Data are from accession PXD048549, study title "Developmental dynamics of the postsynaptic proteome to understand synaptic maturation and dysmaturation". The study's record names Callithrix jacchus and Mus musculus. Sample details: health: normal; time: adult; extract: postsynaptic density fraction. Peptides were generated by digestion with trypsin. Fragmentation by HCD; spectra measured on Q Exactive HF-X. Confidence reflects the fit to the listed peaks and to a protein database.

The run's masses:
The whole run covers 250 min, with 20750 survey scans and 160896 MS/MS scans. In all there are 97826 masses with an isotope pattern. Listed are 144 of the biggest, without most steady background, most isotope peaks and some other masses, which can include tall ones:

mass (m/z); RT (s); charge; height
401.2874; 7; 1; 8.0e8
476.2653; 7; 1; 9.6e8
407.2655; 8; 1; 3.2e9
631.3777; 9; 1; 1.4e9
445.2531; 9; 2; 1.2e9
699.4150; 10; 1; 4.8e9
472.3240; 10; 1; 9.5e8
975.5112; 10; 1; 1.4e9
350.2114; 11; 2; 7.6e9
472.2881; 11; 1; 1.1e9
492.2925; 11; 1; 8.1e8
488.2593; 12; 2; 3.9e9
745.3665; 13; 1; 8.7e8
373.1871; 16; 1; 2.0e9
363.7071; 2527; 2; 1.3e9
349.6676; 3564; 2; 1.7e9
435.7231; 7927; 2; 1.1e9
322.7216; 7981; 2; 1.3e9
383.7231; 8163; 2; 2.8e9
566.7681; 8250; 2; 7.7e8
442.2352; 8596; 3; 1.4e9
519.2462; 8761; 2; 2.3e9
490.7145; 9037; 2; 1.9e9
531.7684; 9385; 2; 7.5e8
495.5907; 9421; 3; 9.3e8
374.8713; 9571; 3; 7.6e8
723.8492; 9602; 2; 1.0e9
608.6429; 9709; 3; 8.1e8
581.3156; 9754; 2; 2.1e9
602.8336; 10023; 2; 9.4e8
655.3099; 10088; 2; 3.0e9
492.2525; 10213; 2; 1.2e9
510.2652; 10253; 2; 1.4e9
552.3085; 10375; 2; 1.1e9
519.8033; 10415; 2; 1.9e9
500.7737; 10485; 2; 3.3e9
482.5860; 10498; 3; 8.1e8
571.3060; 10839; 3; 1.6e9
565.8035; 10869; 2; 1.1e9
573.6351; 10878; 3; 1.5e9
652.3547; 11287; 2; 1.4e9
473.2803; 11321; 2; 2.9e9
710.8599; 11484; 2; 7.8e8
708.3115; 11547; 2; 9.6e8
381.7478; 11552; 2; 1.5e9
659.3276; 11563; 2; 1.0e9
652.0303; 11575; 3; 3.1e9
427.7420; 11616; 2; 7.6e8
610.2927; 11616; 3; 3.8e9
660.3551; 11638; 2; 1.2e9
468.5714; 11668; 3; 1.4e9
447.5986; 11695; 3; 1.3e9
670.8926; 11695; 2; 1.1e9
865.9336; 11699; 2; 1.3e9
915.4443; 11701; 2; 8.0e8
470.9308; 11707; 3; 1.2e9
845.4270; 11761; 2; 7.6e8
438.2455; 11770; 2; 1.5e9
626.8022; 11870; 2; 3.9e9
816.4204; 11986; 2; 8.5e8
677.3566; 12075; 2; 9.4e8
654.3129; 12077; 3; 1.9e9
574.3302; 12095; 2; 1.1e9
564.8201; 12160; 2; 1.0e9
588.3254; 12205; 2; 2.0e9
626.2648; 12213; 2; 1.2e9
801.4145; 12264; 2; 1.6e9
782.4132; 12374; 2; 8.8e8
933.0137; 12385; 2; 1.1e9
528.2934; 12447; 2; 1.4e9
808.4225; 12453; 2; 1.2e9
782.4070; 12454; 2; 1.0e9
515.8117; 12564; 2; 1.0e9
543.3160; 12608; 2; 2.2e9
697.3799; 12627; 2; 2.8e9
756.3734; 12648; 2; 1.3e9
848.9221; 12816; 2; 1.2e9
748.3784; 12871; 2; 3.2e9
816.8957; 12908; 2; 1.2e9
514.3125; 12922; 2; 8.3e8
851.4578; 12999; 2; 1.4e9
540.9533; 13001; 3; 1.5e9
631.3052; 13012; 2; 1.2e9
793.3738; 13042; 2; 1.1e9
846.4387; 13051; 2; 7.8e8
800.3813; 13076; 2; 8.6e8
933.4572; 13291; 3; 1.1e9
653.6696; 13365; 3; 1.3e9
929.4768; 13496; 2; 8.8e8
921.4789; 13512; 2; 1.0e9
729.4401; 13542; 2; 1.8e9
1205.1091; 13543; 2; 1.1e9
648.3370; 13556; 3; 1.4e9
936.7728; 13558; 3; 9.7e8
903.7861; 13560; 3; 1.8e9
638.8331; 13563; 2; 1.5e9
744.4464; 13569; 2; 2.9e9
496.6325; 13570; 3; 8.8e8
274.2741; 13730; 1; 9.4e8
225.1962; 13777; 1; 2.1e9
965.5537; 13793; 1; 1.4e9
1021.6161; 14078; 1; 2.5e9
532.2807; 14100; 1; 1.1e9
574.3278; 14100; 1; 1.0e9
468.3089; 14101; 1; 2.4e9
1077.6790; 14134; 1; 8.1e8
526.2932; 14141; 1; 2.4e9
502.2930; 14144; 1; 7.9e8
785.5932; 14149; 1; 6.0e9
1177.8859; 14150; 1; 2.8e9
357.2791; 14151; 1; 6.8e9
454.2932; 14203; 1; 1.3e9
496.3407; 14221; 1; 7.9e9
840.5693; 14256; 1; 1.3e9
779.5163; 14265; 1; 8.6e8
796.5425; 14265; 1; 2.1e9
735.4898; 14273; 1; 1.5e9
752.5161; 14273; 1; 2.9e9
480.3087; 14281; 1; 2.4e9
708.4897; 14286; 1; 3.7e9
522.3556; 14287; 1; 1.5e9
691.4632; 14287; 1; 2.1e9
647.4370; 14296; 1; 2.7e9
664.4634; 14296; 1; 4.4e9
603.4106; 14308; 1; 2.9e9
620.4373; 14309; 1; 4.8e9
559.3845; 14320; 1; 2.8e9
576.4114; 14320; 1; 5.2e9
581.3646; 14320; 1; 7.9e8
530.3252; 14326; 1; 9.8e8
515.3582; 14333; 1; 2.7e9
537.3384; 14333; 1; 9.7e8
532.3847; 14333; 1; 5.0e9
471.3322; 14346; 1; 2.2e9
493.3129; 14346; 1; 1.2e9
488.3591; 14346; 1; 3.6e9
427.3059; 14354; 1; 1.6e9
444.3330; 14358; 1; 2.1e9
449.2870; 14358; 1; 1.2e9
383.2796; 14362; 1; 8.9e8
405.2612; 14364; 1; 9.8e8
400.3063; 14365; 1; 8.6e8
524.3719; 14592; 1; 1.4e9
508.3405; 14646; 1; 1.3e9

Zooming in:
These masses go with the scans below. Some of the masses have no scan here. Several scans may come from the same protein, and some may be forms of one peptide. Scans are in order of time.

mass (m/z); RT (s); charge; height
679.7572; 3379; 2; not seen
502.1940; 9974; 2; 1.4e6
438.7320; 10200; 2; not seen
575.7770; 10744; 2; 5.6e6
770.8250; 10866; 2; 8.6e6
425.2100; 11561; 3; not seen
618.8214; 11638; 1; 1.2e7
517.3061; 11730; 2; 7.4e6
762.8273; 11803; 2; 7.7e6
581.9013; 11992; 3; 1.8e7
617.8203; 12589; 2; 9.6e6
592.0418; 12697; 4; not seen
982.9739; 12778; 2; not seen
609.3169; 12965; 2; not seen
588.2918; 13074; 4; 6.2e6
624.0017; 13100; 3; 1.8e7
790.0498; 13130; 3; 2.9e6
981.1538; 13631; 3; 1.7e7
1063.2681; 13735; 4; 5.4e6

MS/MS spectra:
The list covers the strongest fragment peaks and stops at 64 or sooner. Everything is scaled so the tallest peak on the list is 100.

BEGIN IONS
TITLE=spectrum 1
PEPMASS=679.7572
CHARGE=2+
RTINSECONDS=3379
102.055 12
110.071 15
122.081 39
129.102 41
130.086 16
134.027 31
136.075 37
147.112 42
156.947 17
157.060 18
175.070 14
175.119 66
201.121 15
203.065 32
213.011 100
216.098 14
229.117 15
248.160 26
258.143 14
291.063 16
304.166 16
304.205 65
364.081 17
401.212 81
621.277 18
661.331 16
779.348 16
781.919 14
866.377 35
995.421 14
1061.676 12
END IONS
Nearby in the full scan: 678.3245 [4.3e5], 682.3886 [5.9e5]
Matched peaks: 147.112 is y1 +K, 248.160 is y2 +T, 779.348 is y6, 866.377 is y7 +S, 995.421 is y8 +E, 203.065 is b2 +SD, 364.081 is b3 +C[Carboxymethyl], 129.102 is y1-H2O, 130.086 is y1-NH3, 175.070 is a2, 102.055 is imm. E
Shortlist:
#1 SDC[Carboxymethyl]ESQEC[Carboxymethyl]ITK | 99%
Protein: LanC-like protein 2 (LANCL2, U3FV46)

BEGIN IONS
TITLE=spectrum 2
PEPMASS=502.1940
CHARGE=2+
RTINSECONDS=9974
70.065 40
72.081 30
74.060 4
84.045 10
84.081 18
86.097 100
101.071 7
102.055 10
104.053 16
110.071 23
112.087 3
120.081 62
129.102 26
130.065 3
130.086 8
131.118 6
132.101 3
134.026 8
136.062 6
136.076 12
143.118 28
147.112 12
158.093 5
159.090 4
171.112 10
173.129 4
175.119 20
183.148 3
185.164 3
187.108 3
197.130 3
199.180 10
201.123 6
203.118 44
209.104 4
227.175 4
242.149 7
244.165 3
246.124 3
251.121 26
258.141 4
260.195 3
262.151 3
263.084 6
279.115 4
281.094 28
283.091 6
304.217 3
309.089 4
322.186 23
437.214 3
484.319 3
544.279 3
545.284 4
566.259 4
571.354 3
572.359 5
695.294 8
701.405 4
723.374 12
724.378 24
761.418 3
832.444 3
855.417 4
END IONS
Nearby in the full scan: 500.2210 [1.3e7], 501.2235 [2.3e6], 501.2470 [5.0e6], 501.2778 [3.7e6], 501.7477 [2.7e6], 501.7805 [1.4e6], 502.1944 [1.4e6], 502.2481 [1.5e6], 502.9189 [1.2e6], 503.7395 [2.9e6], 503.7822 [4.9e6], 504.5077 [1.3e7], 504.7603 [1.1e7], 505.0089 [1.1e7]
Matched peaks: 175.119 is y1 +R, 322.186 is y2 +F, 437.214 is y3 +D, 566.259 is y4 +E, 695.294 is y5 +E, 309.089 is b2 +C[Carboxymethyl]F, 158.093 is y1-NH3, 134.026 is a1, 281.094 is a2, 84.045 is imm. E-H2O, 102.055 is imm. E, 112.087 is imm. R-NH3, 120.081 is imm. F
Shortlist:
#1 C[Carboxymethyl]FEEDFR | 98%
Protein: Striatin-interacting protein 1 (STRIP1, F7FY24) (or a close relative)

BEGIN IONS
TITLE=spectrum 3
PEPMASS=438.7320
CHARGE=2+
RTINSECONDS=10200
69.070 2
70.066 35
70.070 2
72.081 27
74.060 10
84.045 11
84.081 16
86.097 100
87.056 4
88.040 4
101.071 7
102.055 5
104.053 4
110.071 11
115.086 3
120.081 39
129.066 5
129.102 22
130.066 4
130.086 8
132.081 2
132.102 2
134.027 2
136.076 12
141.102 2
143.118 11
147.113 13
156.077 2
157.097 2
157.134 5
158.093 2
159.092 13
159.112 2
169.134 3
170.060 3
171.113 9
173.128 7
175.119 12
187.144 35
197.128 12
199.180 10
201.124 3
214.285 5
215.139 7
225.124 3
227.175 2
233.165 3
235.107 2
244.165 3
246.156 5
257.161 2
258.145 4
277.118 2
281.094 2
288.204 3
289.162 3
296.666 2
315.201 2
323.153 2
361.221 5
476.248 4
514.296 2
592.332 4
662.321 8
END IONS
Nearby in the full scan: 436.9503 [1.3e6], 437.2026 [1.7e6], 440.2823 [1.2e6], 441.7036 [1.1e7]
Matched peaks: 175.119 is y1 +R, 361.221 is y3 +SV, 476.248 is y4 +D, 662.321 is y5 +W, 215.139 is b2 +TL, 158.093 is y1-NH3, 257.161 is y2-NH3, 323.153 is y5-NH3++, 197.128 is b2-H2O, 74.060 is a1, 187.144 is a2, 72.081 is imm. V, 86.097 is imm. L/I, 88.040 is imm. D, 159.092 is imm. W
Shortlist:
#1 TLWDSVR | 95%
Protein: Discs large MAGUK scaffold protein 2 (DLG2, F7IKZ4)

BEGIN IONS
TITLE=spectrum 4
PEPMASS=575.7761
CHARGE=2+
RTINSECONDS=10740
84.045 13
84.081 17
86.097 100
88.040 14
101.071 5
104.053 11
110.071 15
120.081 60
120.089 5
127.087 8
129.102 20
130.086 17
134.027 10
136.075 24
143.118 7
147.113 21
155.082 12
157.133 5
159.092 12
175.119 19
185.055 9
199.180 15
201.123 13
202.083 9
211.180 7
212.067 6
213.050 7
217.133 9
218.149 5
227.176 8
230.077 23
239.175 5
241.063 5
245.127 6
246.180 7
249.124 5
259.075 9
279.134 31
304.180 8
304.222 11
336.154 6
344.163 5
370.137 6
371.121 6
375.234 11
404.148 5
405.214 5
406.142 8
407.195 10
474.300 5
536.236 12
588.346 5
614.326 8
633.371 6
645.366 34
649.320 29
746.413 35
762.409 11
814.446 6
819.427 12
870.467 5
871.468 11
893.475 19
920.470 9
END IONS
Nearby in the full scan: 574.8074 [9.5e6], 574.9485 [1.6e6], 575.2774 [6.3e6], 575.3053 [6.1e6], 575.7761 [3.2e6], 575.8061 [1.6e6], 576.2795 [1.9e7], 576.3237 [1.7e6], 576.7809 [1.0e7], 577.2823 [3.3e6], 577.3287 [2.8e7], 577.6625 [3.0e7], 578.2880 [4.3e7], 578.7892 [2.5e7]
Matched peaks: 147.113 is y1 +K, 246.180 is y2 +V, 407.195 is y3 +C[Carboxymethyl], 536.236 is y4 +E, 649.320 is y5 +L, 762.409 is y6 +I, 819.427 is y7 +G, 920.470 is y8 +T, 230.077 is b2 +DN, 129.102 is y1-H2O, 130.086 is y1-NH3, 212.067 is b2-H2O, 213.050 is b2-NH3, 370.137 is b4-H2O, 371.121 is b4-NH3, 88.040 is a1, 202.083 is a2, 404.148 is int. LEC[Carboxymethyl], 84.045 is imm. E-H2O, 84.081 is imm. K-NH3, 86.097 is imm. L/I
Shortlist:
#1 DNTGILEC[Carboxymethyl]VK as its M+1 isotope | 99%
Protein: Mitochondrial outer membrane protein SLC25A46 (SLC25A46, F7I9N7)

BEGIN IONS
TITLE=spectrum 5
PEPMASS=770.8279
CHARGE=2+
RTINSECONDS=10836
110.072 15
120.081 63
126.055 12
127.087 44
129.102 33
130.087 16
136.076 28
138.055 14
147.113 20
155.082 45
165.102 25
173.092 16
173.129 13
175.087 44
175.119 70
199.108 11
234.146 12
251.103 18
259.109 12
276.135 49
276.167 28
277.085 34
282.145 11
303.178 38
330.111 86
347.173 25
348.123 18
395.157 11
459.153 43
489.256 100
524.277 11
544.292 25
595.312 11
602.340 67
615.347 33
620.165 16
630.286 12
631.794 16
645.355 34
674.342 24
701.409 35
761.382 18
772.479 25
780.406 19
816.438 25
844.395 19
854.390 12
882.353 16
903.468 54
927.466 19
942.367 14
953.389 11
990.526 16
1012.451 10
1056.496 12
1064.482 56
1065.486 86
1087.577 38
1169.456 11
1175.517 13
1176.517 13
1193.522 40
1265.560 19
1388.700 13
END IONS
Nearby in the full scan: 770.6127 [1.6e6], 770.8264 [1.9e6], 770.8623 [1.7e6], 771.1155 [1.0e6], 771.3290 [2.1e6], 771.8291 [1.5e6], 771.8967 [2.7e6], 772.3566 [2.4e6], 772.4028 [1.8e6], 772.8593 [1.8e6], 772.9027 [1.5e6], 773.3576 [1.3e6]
Matched peaks: 175.119 is y1 +R, 303.178 is y2 +Q, 489.256 is y3 +W, 602.340 is y4 +I, 701.409 is y5 +V, 816.438 is y6 +D, 903.468 is y7 +S, 1064.482 is y8 +C[Carboxymethyl], 1193.522 is y9 +E, 348.123 is b3 +EAM[Oxidation], 1175.517 is y9-H2O, 330.111 is b3-H2O, 459.153 is b4-H2O, 620.165 is b5-H2O, 173.092 is a2, 1176.517 is y9-H2O M+1
Shortlist:
#1 EAM[Oxidation]EC[Carboxymethyl]SDVIWQR | 99%
Protein: LanC-like protein 2 (LANCL2, U3FV46)

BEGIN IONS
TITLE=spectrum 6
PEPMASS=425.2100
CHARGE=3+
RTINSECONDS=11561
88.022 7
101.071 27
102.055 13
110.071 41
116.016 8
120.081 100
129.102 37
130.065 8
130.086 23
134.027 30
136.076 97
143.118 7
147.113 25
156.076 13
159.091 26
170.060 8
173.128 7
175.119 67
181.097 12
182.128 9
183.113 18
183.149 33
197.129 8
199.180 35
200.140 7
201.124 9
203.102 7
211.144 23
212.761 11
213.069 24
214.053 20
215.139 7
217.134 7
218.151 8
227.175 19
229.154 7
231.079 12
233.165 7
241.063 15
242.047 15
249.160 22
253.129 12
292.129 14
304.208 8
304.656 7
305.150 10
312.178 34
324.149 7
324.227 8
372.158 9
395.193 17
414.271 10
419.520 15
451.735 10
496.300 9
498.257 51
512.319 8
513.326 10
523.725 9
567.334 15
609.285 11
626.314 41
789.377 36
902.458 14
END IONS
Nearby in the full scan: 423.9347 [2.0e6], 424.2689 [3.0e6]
Matched peaks: 175.119 is y1 +R, 312.178 is y2 +H, 498.257 is y3 +W, 626.314 is y4 +Q, 789.377 is y5 +Y, 395.193 is y5++, 902.458 is y6 +L, 451.735 is y6++, 372.158 is b3 +C[Carboxymethyl]PL, 609.285 is y4-NH3, 305.150 is y4-NH3++, 241.063 is b2-H2O, 134.027 is a1, 231.079 is a2, 183.149 is int. PL-CO, 199.180 is int. LL-CO, 211.144 is int. PL, 227.175 is int. LL, 292.129 is int. YQ, 324.227 is int. PLL, 101.071 is imm. Q, 110.071 is imm. H, 136.076 is imm. Y, 159.091 is imm. W
Shortlist:
#1 C[Carboxymethyl]PLLYQWHR | 99%
Protein: LanC-like protein 2 (LANCL2, U3FV46)

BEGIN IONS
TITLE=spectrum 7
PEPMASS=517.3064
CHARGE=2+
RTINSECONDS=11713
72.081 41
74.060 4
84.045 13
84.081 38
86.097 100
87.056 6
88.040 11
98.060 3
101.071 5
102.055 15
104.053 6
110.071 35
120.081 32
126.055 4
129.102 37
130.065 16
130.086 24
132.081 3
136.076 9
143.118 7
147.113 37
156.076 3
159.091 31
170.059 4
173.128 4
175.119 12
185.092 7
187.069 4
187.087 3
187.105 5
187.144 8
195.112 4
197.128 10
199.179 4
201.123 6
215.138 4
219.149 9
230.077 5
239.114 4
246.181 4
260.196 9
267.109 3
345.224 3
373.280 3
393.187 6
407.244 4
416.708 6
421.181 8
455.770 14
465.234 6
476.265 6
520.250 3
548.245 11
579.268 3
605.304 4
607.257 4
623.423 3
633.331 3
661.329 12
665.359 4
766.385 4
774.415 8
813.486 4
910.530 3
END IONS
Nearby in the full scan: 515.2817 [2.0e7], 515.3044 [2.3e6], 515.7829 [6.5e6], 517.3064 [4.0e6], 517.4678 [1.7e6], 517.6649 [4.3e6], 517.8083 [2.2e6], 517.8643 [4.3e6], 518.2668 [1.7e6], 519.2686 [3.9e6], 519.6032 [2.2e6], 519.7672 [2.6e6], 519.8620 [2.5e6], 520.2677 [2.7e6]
Matched peaks: 147.113 is y1 +K, 260.196 is y2 +L, 373.280 is y3 +L, 623.423 is y5 +HL, 548.245 is b5, 661.329 is b6 +L, 774.415 is b7 +L, 129.102 is y1-H2O, 130.086 is y1-NH3, 84.045 is a1, 197.128 is a2, 520.250 is a5, 633.331 is a6, 84.081 is imm. K-NH3, 86.097 is imm. L/I, 101.071 is imm. Q, 102.055 is imm. E, 110.071 is imm. H
Shortlist:
#1 [Gln->pyro-Glu]-QIGEHLLLK | 98%
Protein: Mitochondrial outer membrane protein SLC25A46 (SLC25A46, F7I9N7)

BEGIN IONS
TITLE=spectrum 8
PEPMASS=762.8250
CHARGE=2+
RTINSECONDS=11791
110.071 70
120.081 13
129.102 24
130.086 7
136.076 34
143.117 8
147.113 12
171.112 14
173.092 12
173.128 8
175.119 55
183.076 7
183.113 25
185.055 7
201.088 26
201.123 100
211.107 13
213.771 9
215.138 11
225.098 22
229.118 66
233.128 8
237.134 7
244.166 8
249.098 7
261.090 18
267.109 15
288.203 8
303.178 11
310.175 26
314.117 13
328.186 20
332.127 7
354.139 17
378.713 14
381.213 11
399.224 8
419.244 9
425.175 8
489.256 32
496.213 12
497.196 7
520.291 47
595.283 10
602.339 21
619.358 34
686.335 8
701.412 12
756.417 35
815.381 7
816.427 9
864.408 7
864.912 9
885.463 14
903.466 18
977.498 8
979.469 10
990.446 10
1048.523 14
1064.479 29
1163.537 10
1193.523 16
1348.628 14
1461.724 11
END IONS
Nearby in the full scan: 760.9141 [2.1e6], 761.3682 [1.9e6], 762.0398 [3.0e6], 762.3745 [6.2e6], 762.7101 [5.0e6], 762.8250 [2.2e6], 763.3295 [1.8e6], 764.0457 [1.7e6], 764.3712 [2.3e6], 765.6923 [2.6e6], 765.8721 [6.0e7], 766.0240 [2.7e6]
Compared with scan 5, the neutral mass is about 16.01 Da lighter. The peaks in common include scan 5's y2, y3, y4, y5, y6, y7, y8 and y9. Shifted by that mass: scan 5's b3 to 332.127.
Matched peaks: 175.119 is y1 +R, 303.178 is y2 +Q, 489.256 is y3 +W, 602.339 is y4 +I, 701.412 is y5 +V, 816.427 is y6 +D, 903.466 is y7 +S, 1064.479 is y8 +C[Carboxymethyl], 1193.523 is y9 +E, 201.088 is b2 +EA, 332.127 is b3 +M, 885.463 is y7-H2O, 183.076 is b2-H2O, 314.117 is b3-H2O, 173.092 is a2
Shortlist:
#1 EAMEC[Carboxymethyl]SDVIWQR | 99%
Protein: LanC-like protein 2 (LANCL2, U3FV46)
Probably co-isolated: EVVAASHELGQDYEHVTMLR/3 at m/z 762.04, with 229.118 is b2, 288.203 is y2, 328.186 is b3, 399.224 is b4, 419.244 is y3, 520.291 is y4, 619.358 is y5, 756.417 is y6, 1048.523 is y8, 1348.628 is y11

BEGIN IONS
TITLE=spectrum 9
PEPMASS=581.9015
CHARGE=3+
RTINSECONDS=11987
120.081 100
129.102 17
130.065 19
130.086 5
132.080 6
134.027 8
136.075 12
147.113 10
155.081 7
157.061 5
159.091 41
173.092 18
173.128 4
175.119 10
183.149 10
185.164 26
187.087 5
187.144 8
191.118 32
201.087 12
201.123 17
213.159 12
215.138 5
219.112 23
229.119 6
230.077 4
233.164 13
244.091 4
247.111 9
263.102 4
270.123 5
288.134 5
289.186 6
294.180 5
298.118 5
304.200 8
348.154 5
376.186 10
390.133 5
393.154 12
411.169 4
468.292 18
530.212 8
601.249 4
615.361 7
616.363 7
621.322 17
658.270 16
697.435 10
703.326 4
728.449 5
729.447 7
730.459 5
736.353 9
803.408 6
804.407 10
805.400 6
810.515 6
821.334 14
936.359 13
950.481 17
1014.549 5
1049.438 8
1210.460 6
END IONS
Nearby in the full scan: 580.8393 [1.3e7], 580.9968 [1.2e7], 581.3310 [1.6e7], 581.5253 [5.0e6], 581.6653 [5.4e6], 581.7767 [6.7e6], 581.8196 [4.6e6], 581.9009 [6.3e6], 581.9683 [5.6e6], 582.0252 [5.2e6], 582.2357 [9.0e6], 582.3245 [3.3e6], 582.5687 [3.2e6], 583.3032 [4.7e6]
Matched peaks: 175.119 is y1 +R, 393.154 is y3 +GC[Carboxymethyl], 530.212 is y4 +H, 601.249 is y5 +A, 658.270 is y6 +G, 821.334 is y7 +Y, 411.169 is y7++, 936.359 is y8 +D, 1049.438 is y9 +L, 1210.460 is y10 +C[Carboxymethyl], 219.112 is b2 +FA, 348.154 is b3 +E, 191.118 is a2, 173.092 is int. AE-CO, 201.087 is int. AE, 201.123 is int. LD-CO, 229.119 is int. LD, 390.133 is int. C[Carboxymethyl]LD, 120.081 is imm. F, 136.075 is imm. Y, 159.091 is imm. W
Shortlist:
#1 FAEWC[Carboxymethyl]LDYGAHGC[Carboxymethyl]R | 99%
Protein: LanC-like protein 2 (LANCL2, U3FV46)

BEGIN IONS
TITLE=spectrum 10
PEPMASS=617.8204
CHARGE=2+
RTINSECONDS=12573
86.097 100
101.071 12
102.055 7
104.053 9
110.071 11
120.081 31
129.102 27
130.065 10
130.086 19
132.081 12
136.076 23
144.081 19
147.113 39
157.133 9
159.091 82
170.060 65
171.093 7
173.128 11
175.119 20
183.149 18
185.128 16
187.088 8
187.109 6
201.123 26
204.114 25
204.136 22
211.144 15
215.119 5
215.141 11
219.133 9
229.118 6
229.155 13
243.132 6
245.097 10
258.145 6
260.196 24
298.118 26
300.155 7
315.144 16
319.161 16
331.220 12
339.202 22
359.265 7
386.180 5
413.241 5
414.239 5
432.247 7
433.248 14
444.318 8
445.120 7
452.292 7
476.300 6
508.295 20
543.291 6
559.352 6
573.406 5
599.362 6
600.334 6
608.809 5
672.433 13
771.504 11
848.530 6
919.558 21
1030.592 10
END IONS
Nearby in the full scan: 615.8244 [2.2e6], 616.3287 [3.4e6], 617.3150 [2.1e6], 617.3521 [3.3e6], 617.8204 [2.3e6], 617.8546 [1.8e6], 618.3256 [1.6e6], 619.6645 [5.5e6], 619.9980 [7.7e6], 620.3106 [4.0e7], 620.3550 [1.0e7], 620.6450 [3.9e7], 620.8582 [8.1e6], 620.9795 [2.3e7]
Matched peaks: 147.113 is y1 +K, 260.196 is y2 +I, 444.318 is y4 +AL, 559.352 is y5 +D, 672.433 is y6 +L, 771.504 is y7 +V, 508.295 is y9++ +PM[Oxidation], 129.102 is y1-H2O, 130.086 is y1-NH3, 476.300 is y9-CH4SO++, 445.120 is b4-H2O, 608.809 is prec-NH3++, 300.155 is int. LDA, 413.241 is int. LDAL, 86.097 is imm. L/I, 104.053 is imm. M
Shortlist:
#1 C[Carboxymethyl]GPM[Oxidation]VLDALIK as its M+1 isotope | 99%
Protein: Succinate dehydrogenase [ubiquinone] iron-sulfur subunit, mitochondrial (Sdhb, Q9CQA3, Mus musculus)

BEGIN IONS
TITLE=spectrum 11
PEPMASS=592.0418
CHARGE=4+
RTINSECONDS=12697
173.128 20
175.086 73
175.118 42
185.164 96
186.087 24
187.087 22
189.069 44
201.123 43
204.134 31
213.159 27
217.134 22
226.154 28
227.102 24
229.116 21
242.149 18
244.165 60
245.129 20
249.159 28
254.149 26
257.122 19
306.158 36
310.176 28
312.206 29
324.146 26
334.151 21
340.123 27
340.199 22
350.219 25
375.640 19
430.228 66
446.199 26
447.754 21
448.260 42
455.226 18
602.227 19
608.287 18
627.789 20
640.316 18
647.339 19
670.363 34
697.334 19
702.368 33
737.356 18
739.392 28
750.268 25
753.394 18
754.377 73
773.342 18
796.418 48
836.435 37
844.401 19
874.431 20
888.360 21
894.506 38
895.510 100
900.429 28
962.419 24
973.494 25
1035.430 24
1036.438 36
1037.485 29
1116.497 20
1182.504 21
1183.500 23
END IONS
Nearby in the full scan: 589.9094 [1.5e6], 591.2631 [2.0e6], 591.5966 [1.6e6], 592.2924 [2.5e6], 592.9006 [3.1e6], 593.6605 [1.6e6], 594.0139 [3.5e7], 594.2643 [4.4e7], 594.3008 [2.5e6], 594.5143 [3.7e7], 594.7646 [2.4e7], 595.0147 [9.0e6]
Matched peaks: 310.176 is y2 +YK, 640.316 is y5 +MQA, 753.394 is y6 +L, 900.429 is y7 +M[Oxidation], 1037.485 is y8 +H, 702.368 is y12++, 213.159 is b2 +LV, 350.219 is b3 +H, 446.199 is b7++, 962.419 is b8 +A, 1116.497 is b10 +PG, 608.287 is b11++ +V, 836.435 is y7-CH4SO, 973.494 is y8-CH4SO, 670.363 is y12-CH4SO++, 185.164 is a2
Shortlist:
#1 LVHWC[Carboxymethyl]HGAPGVIHM[Oxidation]LMQAYK | 98%
Protein: LanC-like protein 2 (LANCL2, U3FV46)

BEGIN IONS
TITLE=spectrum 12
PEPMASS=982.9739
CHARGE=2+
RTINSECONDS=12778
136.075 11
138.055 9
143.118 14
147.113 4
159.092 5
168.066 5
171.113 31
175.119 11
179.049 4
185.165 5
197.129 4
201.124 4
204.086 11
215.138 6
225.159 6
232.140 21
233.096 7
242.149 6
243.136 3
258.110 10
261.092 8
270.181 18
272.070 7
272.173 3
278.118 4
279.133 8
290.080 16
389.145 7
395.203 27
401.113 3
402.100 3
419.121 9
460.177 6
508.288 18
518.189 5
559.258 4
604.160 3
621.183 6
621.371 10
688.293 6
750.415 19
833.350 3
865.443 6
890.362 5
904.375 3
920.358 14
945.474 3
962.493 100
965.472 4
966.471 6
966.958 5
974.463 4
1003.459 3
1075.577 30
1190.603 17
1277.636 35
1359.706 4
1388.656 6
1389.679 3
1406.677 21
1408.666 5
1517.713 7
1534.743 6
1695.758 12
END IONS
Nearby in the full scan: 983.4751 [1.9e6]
Matched peaks: 175.119 is y1 +R, 232.140 is y2 +G, 395.203 is y3 +Y, 508.288 is y4 +L, 621.371 is y5 +L, 750.415 is y6 +E, 865.443 is y7 +D, 962.493 is y8 +P, 1075.577 is y9 +L, 1190.603 is y10 +D, 1277.636 is y11 +S, 1406.677 is y12 +E, 1534.743 is y13 +Q, 1695.758 is y14 +C[Carboxymethyl], 171.113 is b2 +AV, 270.181 is b3 +V, 559.258 is b5 +C[Carboxymethyl]Q, 688.293 is b6 +E, 890.362 is b8 +SD, 945.474 is y8-NH3, 1388.656 is y12-H2O, 1517.713 is y13-NH3, 143.118 is a2, 974.463 is prec-NH3++, 215.138 is int. EL-CO, 233.096 is int. VC[Carboxymethyl]-CO, 243.136 is int. EL, 258.110 is int. QE, 261.092 is int. VC[Carboxymethyl], 290.080 is int. C[Carboxymethyl]Q, 389.145 is int. VC[Carboxymethyl]Q, 401.113 is int. C[Carboxymethyl]QE-H2O, 419.121 is int. C[Carboxymethyl]QE, 518.189 is int. VC[Carboxymethyl]QE, 136.075 is imm. Y
Shortlist:
#1 AVVC[Carboxymethyl]QESDLPDELLYGR | 90%
Protein: LanC-like protein 2 (LANCL2, U3FV46)

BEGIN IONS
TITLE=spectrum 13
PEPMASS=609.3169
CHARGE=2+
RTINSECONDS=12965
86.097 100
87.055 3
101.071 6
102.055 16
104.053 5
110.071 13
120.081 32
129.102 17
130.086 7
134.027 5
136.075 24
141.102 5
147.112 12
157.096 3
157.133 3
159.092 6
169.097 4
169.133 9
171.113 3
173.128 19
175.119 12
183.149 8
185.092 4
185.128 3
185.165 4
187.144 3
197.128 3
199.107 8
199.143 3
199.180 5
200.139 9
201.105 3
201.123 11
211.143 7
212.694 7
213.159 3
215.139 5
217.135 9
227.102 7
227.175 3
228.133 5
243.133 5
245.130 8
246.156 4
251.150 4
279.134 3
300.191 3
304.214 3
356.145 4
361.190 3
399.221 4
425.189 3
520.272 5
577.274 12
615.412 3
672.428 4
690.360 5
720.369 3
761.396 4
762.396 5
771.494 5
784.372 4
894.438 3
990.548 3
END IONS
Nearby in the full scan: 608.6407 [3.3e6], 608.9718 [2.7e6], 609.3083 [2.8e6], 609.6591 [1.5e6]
Matched peaks: 147.112 is y1 +K, 672.428 is y6, 771.494 is y7 +V, 129.102 is y1-H2O, 130.086 is y1-NH3, 134.027 is a1, 399.221 is int. VLDA, 86.097 is imm. L/I, 104.053 is imm. M
Shortlist:
#1 C[Carboxymethyl]GPMVLDALIK | 90%
Protein: Succinate dehydrogenase [ubiquinone] iron-sulfur subunit, mitochondrial (Sdhb, Q9CQA3, Mus musculus)

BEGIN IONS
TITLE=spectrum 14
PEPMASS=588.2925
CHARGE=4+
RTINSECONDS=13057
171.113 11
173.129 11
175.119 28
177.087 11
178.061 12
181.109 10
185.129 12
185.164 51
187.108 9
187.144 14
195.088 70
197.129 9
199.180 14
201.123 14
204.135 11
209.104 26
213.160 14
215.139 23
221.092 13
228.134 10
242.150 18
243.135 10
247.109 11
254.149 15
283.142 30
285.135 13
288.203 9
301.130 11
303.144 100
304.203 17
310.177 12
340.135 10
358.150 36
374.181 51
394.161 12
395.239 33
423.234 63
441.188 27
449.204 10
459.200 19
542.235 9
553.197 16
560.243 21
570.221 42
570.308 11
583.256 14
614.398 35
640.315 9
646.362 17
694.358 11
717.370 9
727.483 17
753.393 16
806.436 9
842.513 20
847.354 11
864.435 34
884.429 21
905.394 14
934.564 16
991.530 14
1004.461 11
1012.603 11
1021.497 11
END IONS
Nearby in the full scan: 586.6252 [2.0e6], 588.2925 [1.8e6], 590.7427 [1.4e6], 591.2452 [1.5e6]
Matched peaks: 310.177 is y2 +YK, 640.315 is y5 +MQA, 753.393 is y6 +L, 884.429 is y7 +M, 1021.497 is y8 +H, 694.358 is y12++, 213.160 is b2 +LV, 1004.461 is y8-NH3, 185.164 is a2
Shortlist:
#1 LVHWC[Carboxymethyl]HGAPGVIHMLMQAYK as its M+1 isotope | 85%
Protein: LanC-like protein 2 (LANCL2, U3FV46)

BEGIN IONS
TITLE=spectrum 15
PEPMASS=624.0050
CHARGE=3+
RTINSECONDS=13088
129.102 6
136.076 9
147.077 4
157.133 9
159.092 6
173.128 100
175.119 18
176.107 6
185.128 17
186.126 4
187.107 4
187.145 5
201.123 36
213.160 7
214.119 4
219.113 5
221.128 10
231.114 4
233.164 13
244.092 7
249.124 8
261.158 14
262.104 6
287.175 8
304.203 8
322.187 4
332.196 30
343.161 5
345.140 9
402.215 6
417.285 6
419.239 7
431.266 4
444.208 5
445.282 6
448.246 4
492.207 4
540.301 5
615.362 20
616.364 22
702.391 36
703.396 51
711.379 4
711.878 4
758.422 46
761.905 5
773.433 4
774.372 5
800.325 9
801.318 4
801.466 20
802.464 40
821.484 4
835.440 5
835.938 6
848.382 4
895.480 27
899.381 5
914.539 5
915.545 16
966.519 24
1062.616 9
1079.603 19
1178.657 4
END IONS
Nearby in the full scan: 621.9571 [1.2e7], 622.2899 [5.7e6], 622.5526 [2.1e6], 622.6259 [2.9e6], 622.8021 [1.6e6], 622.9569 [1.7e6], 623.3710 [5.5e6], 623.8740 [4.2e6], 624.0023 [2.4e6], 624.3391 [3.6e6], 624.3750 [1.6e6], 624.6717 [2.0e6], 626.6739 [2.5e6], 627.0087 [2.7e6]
Matched peaks: 175.119 is y1 +R, 758.422 is y6, 895.480 is y7 +H, 448.246 is y7++, 966.519 is y8 +A, 1079.603 is y9 +L, 540.301 is y9++, 711.379 is y12++ +ENV, 761.905 is y13++ +T, 835.440 is y14++ +F, 201.123 is b2 +SL, 774.372 is b7-NH3, 173.128 is a2, 322.187 is int. LAH, 343.161 is int. ENV, 345.140 is int. TEN, 419.239 is int. LAHP, 444.208 is int. TENV, 492.207 is int. FTEN, 711.878 is y12++ M+1, 835.938 is y14++ M+1
Shortlist:
#1 SLFTENVLAHPC[Carboxymethyl]IVLR | 99%
Protein: Mitochondrial outer membrane protein SLC25A46 (SLC25A46, F7I9N7)

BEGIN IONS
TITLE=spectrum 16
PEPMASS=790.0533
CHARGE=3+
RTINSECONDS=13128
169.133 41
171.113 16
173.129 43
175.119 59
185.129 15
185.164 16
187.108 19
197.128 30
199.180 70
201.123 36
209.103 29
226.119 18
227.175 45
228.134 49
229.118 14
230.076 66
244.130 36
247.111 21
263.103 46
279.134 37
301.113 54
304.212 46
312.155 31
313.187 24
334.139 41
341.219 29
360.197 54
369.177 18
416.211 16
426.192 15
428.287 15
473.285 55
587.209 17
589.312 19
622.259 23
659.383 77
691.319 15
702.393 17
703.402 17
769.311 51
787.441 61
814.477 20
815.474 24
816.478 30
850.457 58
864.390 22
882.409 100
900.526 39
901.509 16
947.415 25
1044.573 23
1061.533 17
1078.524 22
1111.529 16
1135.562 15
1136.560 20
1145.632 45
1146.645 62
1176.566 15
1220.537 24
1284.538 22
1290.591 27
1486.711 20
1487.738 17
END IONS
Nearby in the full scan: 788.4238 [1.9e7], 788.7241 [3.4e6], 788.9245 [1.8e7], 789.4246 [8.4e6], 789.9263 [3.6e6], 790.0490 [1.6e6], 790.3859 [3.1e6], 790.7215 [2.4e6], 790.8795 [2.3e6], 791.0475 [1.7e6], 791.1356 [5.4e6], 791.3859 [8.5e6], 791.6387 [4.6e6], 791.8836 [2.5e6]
Matched peaks: 175.119 is y1 +R, 360.197 is y3 +GQ, 473.285 is y4 +L, 659.383 is y6 +SV, 787.441 is y7 +Q, 900.526 is y8 +L, 1061.533 is y9 +C[Carboxymethyl], 1290.591 is y11 +DN, 1486.711 is y13 +PV, 209.103 is b2 +AH, 622.259 is b6, 769.311 is b7 +F, 882.409 is b8 +L, 1078.524 is b10 +PV, 864.390 is b8-H2O, 312.155 is int. PVD, 587.209 is int. PVDNC[Carboxymethyl]
Shortlist:
#1 AHSNPDFLPVDNC[Carboxymethyl]LQSVLGQR | 99%
Protein: Striatin-interacting protein 1 (STRIP1, F7FY24)

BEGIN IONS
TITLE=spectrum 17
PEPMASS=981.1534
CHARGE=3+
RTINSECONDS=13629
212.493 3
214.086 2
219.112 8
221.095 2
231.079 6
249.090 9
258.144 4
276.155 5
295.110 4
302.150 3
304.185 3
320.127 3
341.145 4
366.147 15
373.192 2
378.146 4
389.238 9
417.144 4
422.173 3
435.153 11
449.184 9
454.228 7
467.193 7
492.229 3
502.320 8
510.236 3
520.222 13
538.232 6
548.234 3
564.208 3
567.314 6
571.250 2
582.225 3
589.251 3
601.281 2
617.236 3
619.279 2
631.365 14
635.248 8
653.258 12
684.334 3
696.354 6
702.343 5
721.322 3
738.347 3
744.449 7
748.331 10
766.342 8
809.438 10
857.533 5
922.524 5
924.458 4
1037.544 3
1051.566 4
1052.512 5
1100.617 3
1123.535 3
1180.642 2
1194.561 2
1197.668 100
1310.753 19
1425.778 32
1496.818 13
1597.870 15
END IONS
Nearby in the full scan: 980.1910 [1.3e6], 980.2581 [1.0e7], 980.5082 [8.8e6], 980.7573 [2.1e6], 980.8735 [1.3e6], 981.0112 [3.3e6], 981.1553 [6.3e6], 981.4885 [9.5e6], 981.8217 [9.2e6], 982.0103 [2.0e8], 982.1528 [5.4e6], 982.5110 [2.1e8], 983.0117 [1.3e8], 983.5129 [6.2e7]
Matched peaks: 924.458 is y8, 1052.512 is y10 +GA, 1123.535 is y11 +A, 1194.561 is y12 +A, 219.112 is b2 +AF
Shortlist:
#1 AFVNPFPDYEAAAGALLAAGAAEETGYVR | 60%
Protein: LanC-like protein 2 (LANCL2, U3FV46), if the peptide is right
Probably co-isolated: AFM[Oxidation]TADLPNELIELLEK/2 at m/z 982.01, with 276.155 is y2, 366.147 is b3, 389.238 is y3, 467.193 is b4, 502.320 is y4, 538.232 is b5, 631.365 is y5, 653.258 is b6, 744.449 is y6, 766.342 is b7, 857.533 is y7, 1100.617 is y9, 1197.668 is y10, 1310.753 is y11, 1425.778 is y12, 1496.818 is y13, 1597.870 is y14

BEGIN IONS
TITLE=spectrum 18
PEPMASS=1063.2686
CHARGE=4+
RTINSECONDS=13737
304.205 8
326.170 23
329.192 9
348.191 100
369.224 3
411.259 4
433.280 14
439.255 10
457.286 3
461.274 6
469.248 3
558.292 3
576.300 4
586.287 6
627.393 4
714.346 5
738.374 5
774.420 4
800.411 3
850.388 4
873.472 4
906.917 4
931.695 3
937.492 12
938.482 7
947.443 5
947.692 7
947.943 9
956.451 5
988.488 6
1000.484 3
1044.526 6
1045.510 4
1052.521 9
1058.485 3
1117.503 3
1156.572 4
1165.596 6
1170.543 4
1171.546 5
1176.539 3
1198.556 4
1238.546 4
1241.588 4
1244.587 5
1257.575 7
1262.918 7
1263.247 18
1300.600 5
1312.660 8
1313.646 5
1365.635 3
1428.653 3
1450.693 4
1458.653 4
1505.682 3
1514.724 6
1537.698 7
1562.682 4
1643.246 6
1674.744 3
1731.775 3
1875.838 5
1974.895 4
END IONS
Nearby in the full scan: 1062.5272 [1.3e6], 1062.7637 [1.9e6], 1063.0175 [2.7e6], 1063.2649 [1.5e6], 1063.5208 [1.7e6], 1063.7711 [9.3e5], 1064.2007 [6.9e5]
Matched peaks: 329.192 is y3 +GPR, 457.286 is y4 +K, 627.393 is y6 +GI, 774.420 is y7 +M[Oxidation], 937.492 is y8 +Y, 469.248 is y8++, 1052.521 is y9 +D, 1165.596 is y10 +L, 1312.660 is y11 +F, 714.346 is y12++ +D, 1514.724 is y13 +S, 1875.838 is y16 +SC[Carboxymethyl]I, 1974.895 is y17 +V, 1044.526 is y18++ +I, 1170.543 is y20++ +DH, 1300.600 is y22++ +LF, 1257.575 is y33+++, 411.259 is int. SIPL
Shortlist:
#1 IYSIPLEIMQGTGDELFDHIVSC[Carboxymethyl]ISDFLDYM[Oxidation]GIKGPR as its M+3 isotope | 90%
Protein: Hexokinase-1 (Hk1, P17710, Mus musculus)

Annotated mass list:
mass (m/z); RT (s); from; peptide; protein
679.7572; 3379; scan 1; SDC[Carboxymethyl]ESQEC[Carboxymethyl]ITK; LANCL2
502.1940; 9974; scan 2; C[Carboxymethyl]FEEDFR; STRIP1 (or a close relative)
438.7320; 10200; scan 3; TLWDSVR; DLG2
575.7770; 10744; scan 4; DNTGILEC[Carboxymethyl]VK as its M+1 isotope; SLC25A46
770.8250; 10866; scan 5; EAM[Oxidation]EC[Carboxymethyl]SDVIWQR; LANCL2
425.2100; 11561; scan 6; C[Carboxymethyl]PLLYQWHR; LANCL2
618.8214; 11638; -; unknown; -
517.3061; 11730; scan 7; [Gln->pyro-Glu]-QIGEHLLLK; SLC25A46
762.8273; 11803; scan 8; EAMEC[Carboxymethyl]SDVIWQR; LANCL2
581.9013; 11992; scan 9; FAEWC[Carboxymethyl]LDYGAHGC[Carboxymethyl]R; LANCL2
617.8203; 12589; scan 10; C[Carboxymethyl]GPM[Oxidation]VLDALIK as its M+1 isotope; Sdhb
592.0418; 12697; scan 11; LVHWC[Carboxymethyl]HGAPGVIHM[Oxidation]LMQAYK; LANCL2
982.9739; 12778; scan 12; AVVC[Carboxymethyl]QESDLPDELLYGR; LANCL2
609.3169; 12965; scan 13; C[Carboxymethyl]GPMVLDALIK; Sdhb
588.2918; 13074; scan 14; LVHWC[Carboxymethyl]HGAPGVIHMLMQAYK as its M+1 isotope; LANCL2
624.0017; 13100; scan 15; SLFTENVLAHPC[Carboxymethyl]IVLR; SLC25A46
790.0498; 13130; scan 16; AHSNPDFLPVDNC[Carboxymethyl]LQSVLGQR; STRIP1
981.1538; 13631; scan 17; AFVNPFPDYEAAAGALLAAGAAEETGYVR (uncertain); LANCL2, if the peptide is right
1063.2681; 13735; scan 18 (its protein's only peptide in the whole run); IYSIPLEIMQGTGDELFDHIVSC[Carboxymethyl]ISDFLDYM[Oxidation]GIKGPR as its M+3 isotope; Hk1 (rests on one peptide)

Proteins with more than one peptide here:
- Scans 1, 5, 6, 8, 9, 11, 12 and 14: 6 peptides of LanC-like protein 2 (LANCL2, U3FV46). These scans cover residues 167-177, 184-200, 248-256, 317-336, 346-357 and 396-409 of its 450 residues. Scan 17 may belong here too.
- Scans 2 and 16: 2 peptides of Striatin-interacting protein 1 (STRIP1, F7FY24). These scans cover residues 100-106 and 786-806 of its 837 residues. 1 of the peptides could also come from a close relative.
- Scans 4, 7 and 15: 3 peptides of Mitochondrial outer membrane protein SLC25A46 (SLC25A46, F7I9N7). These scans cover residues 110-125, 199-207 and 233-242 of its 419 residues.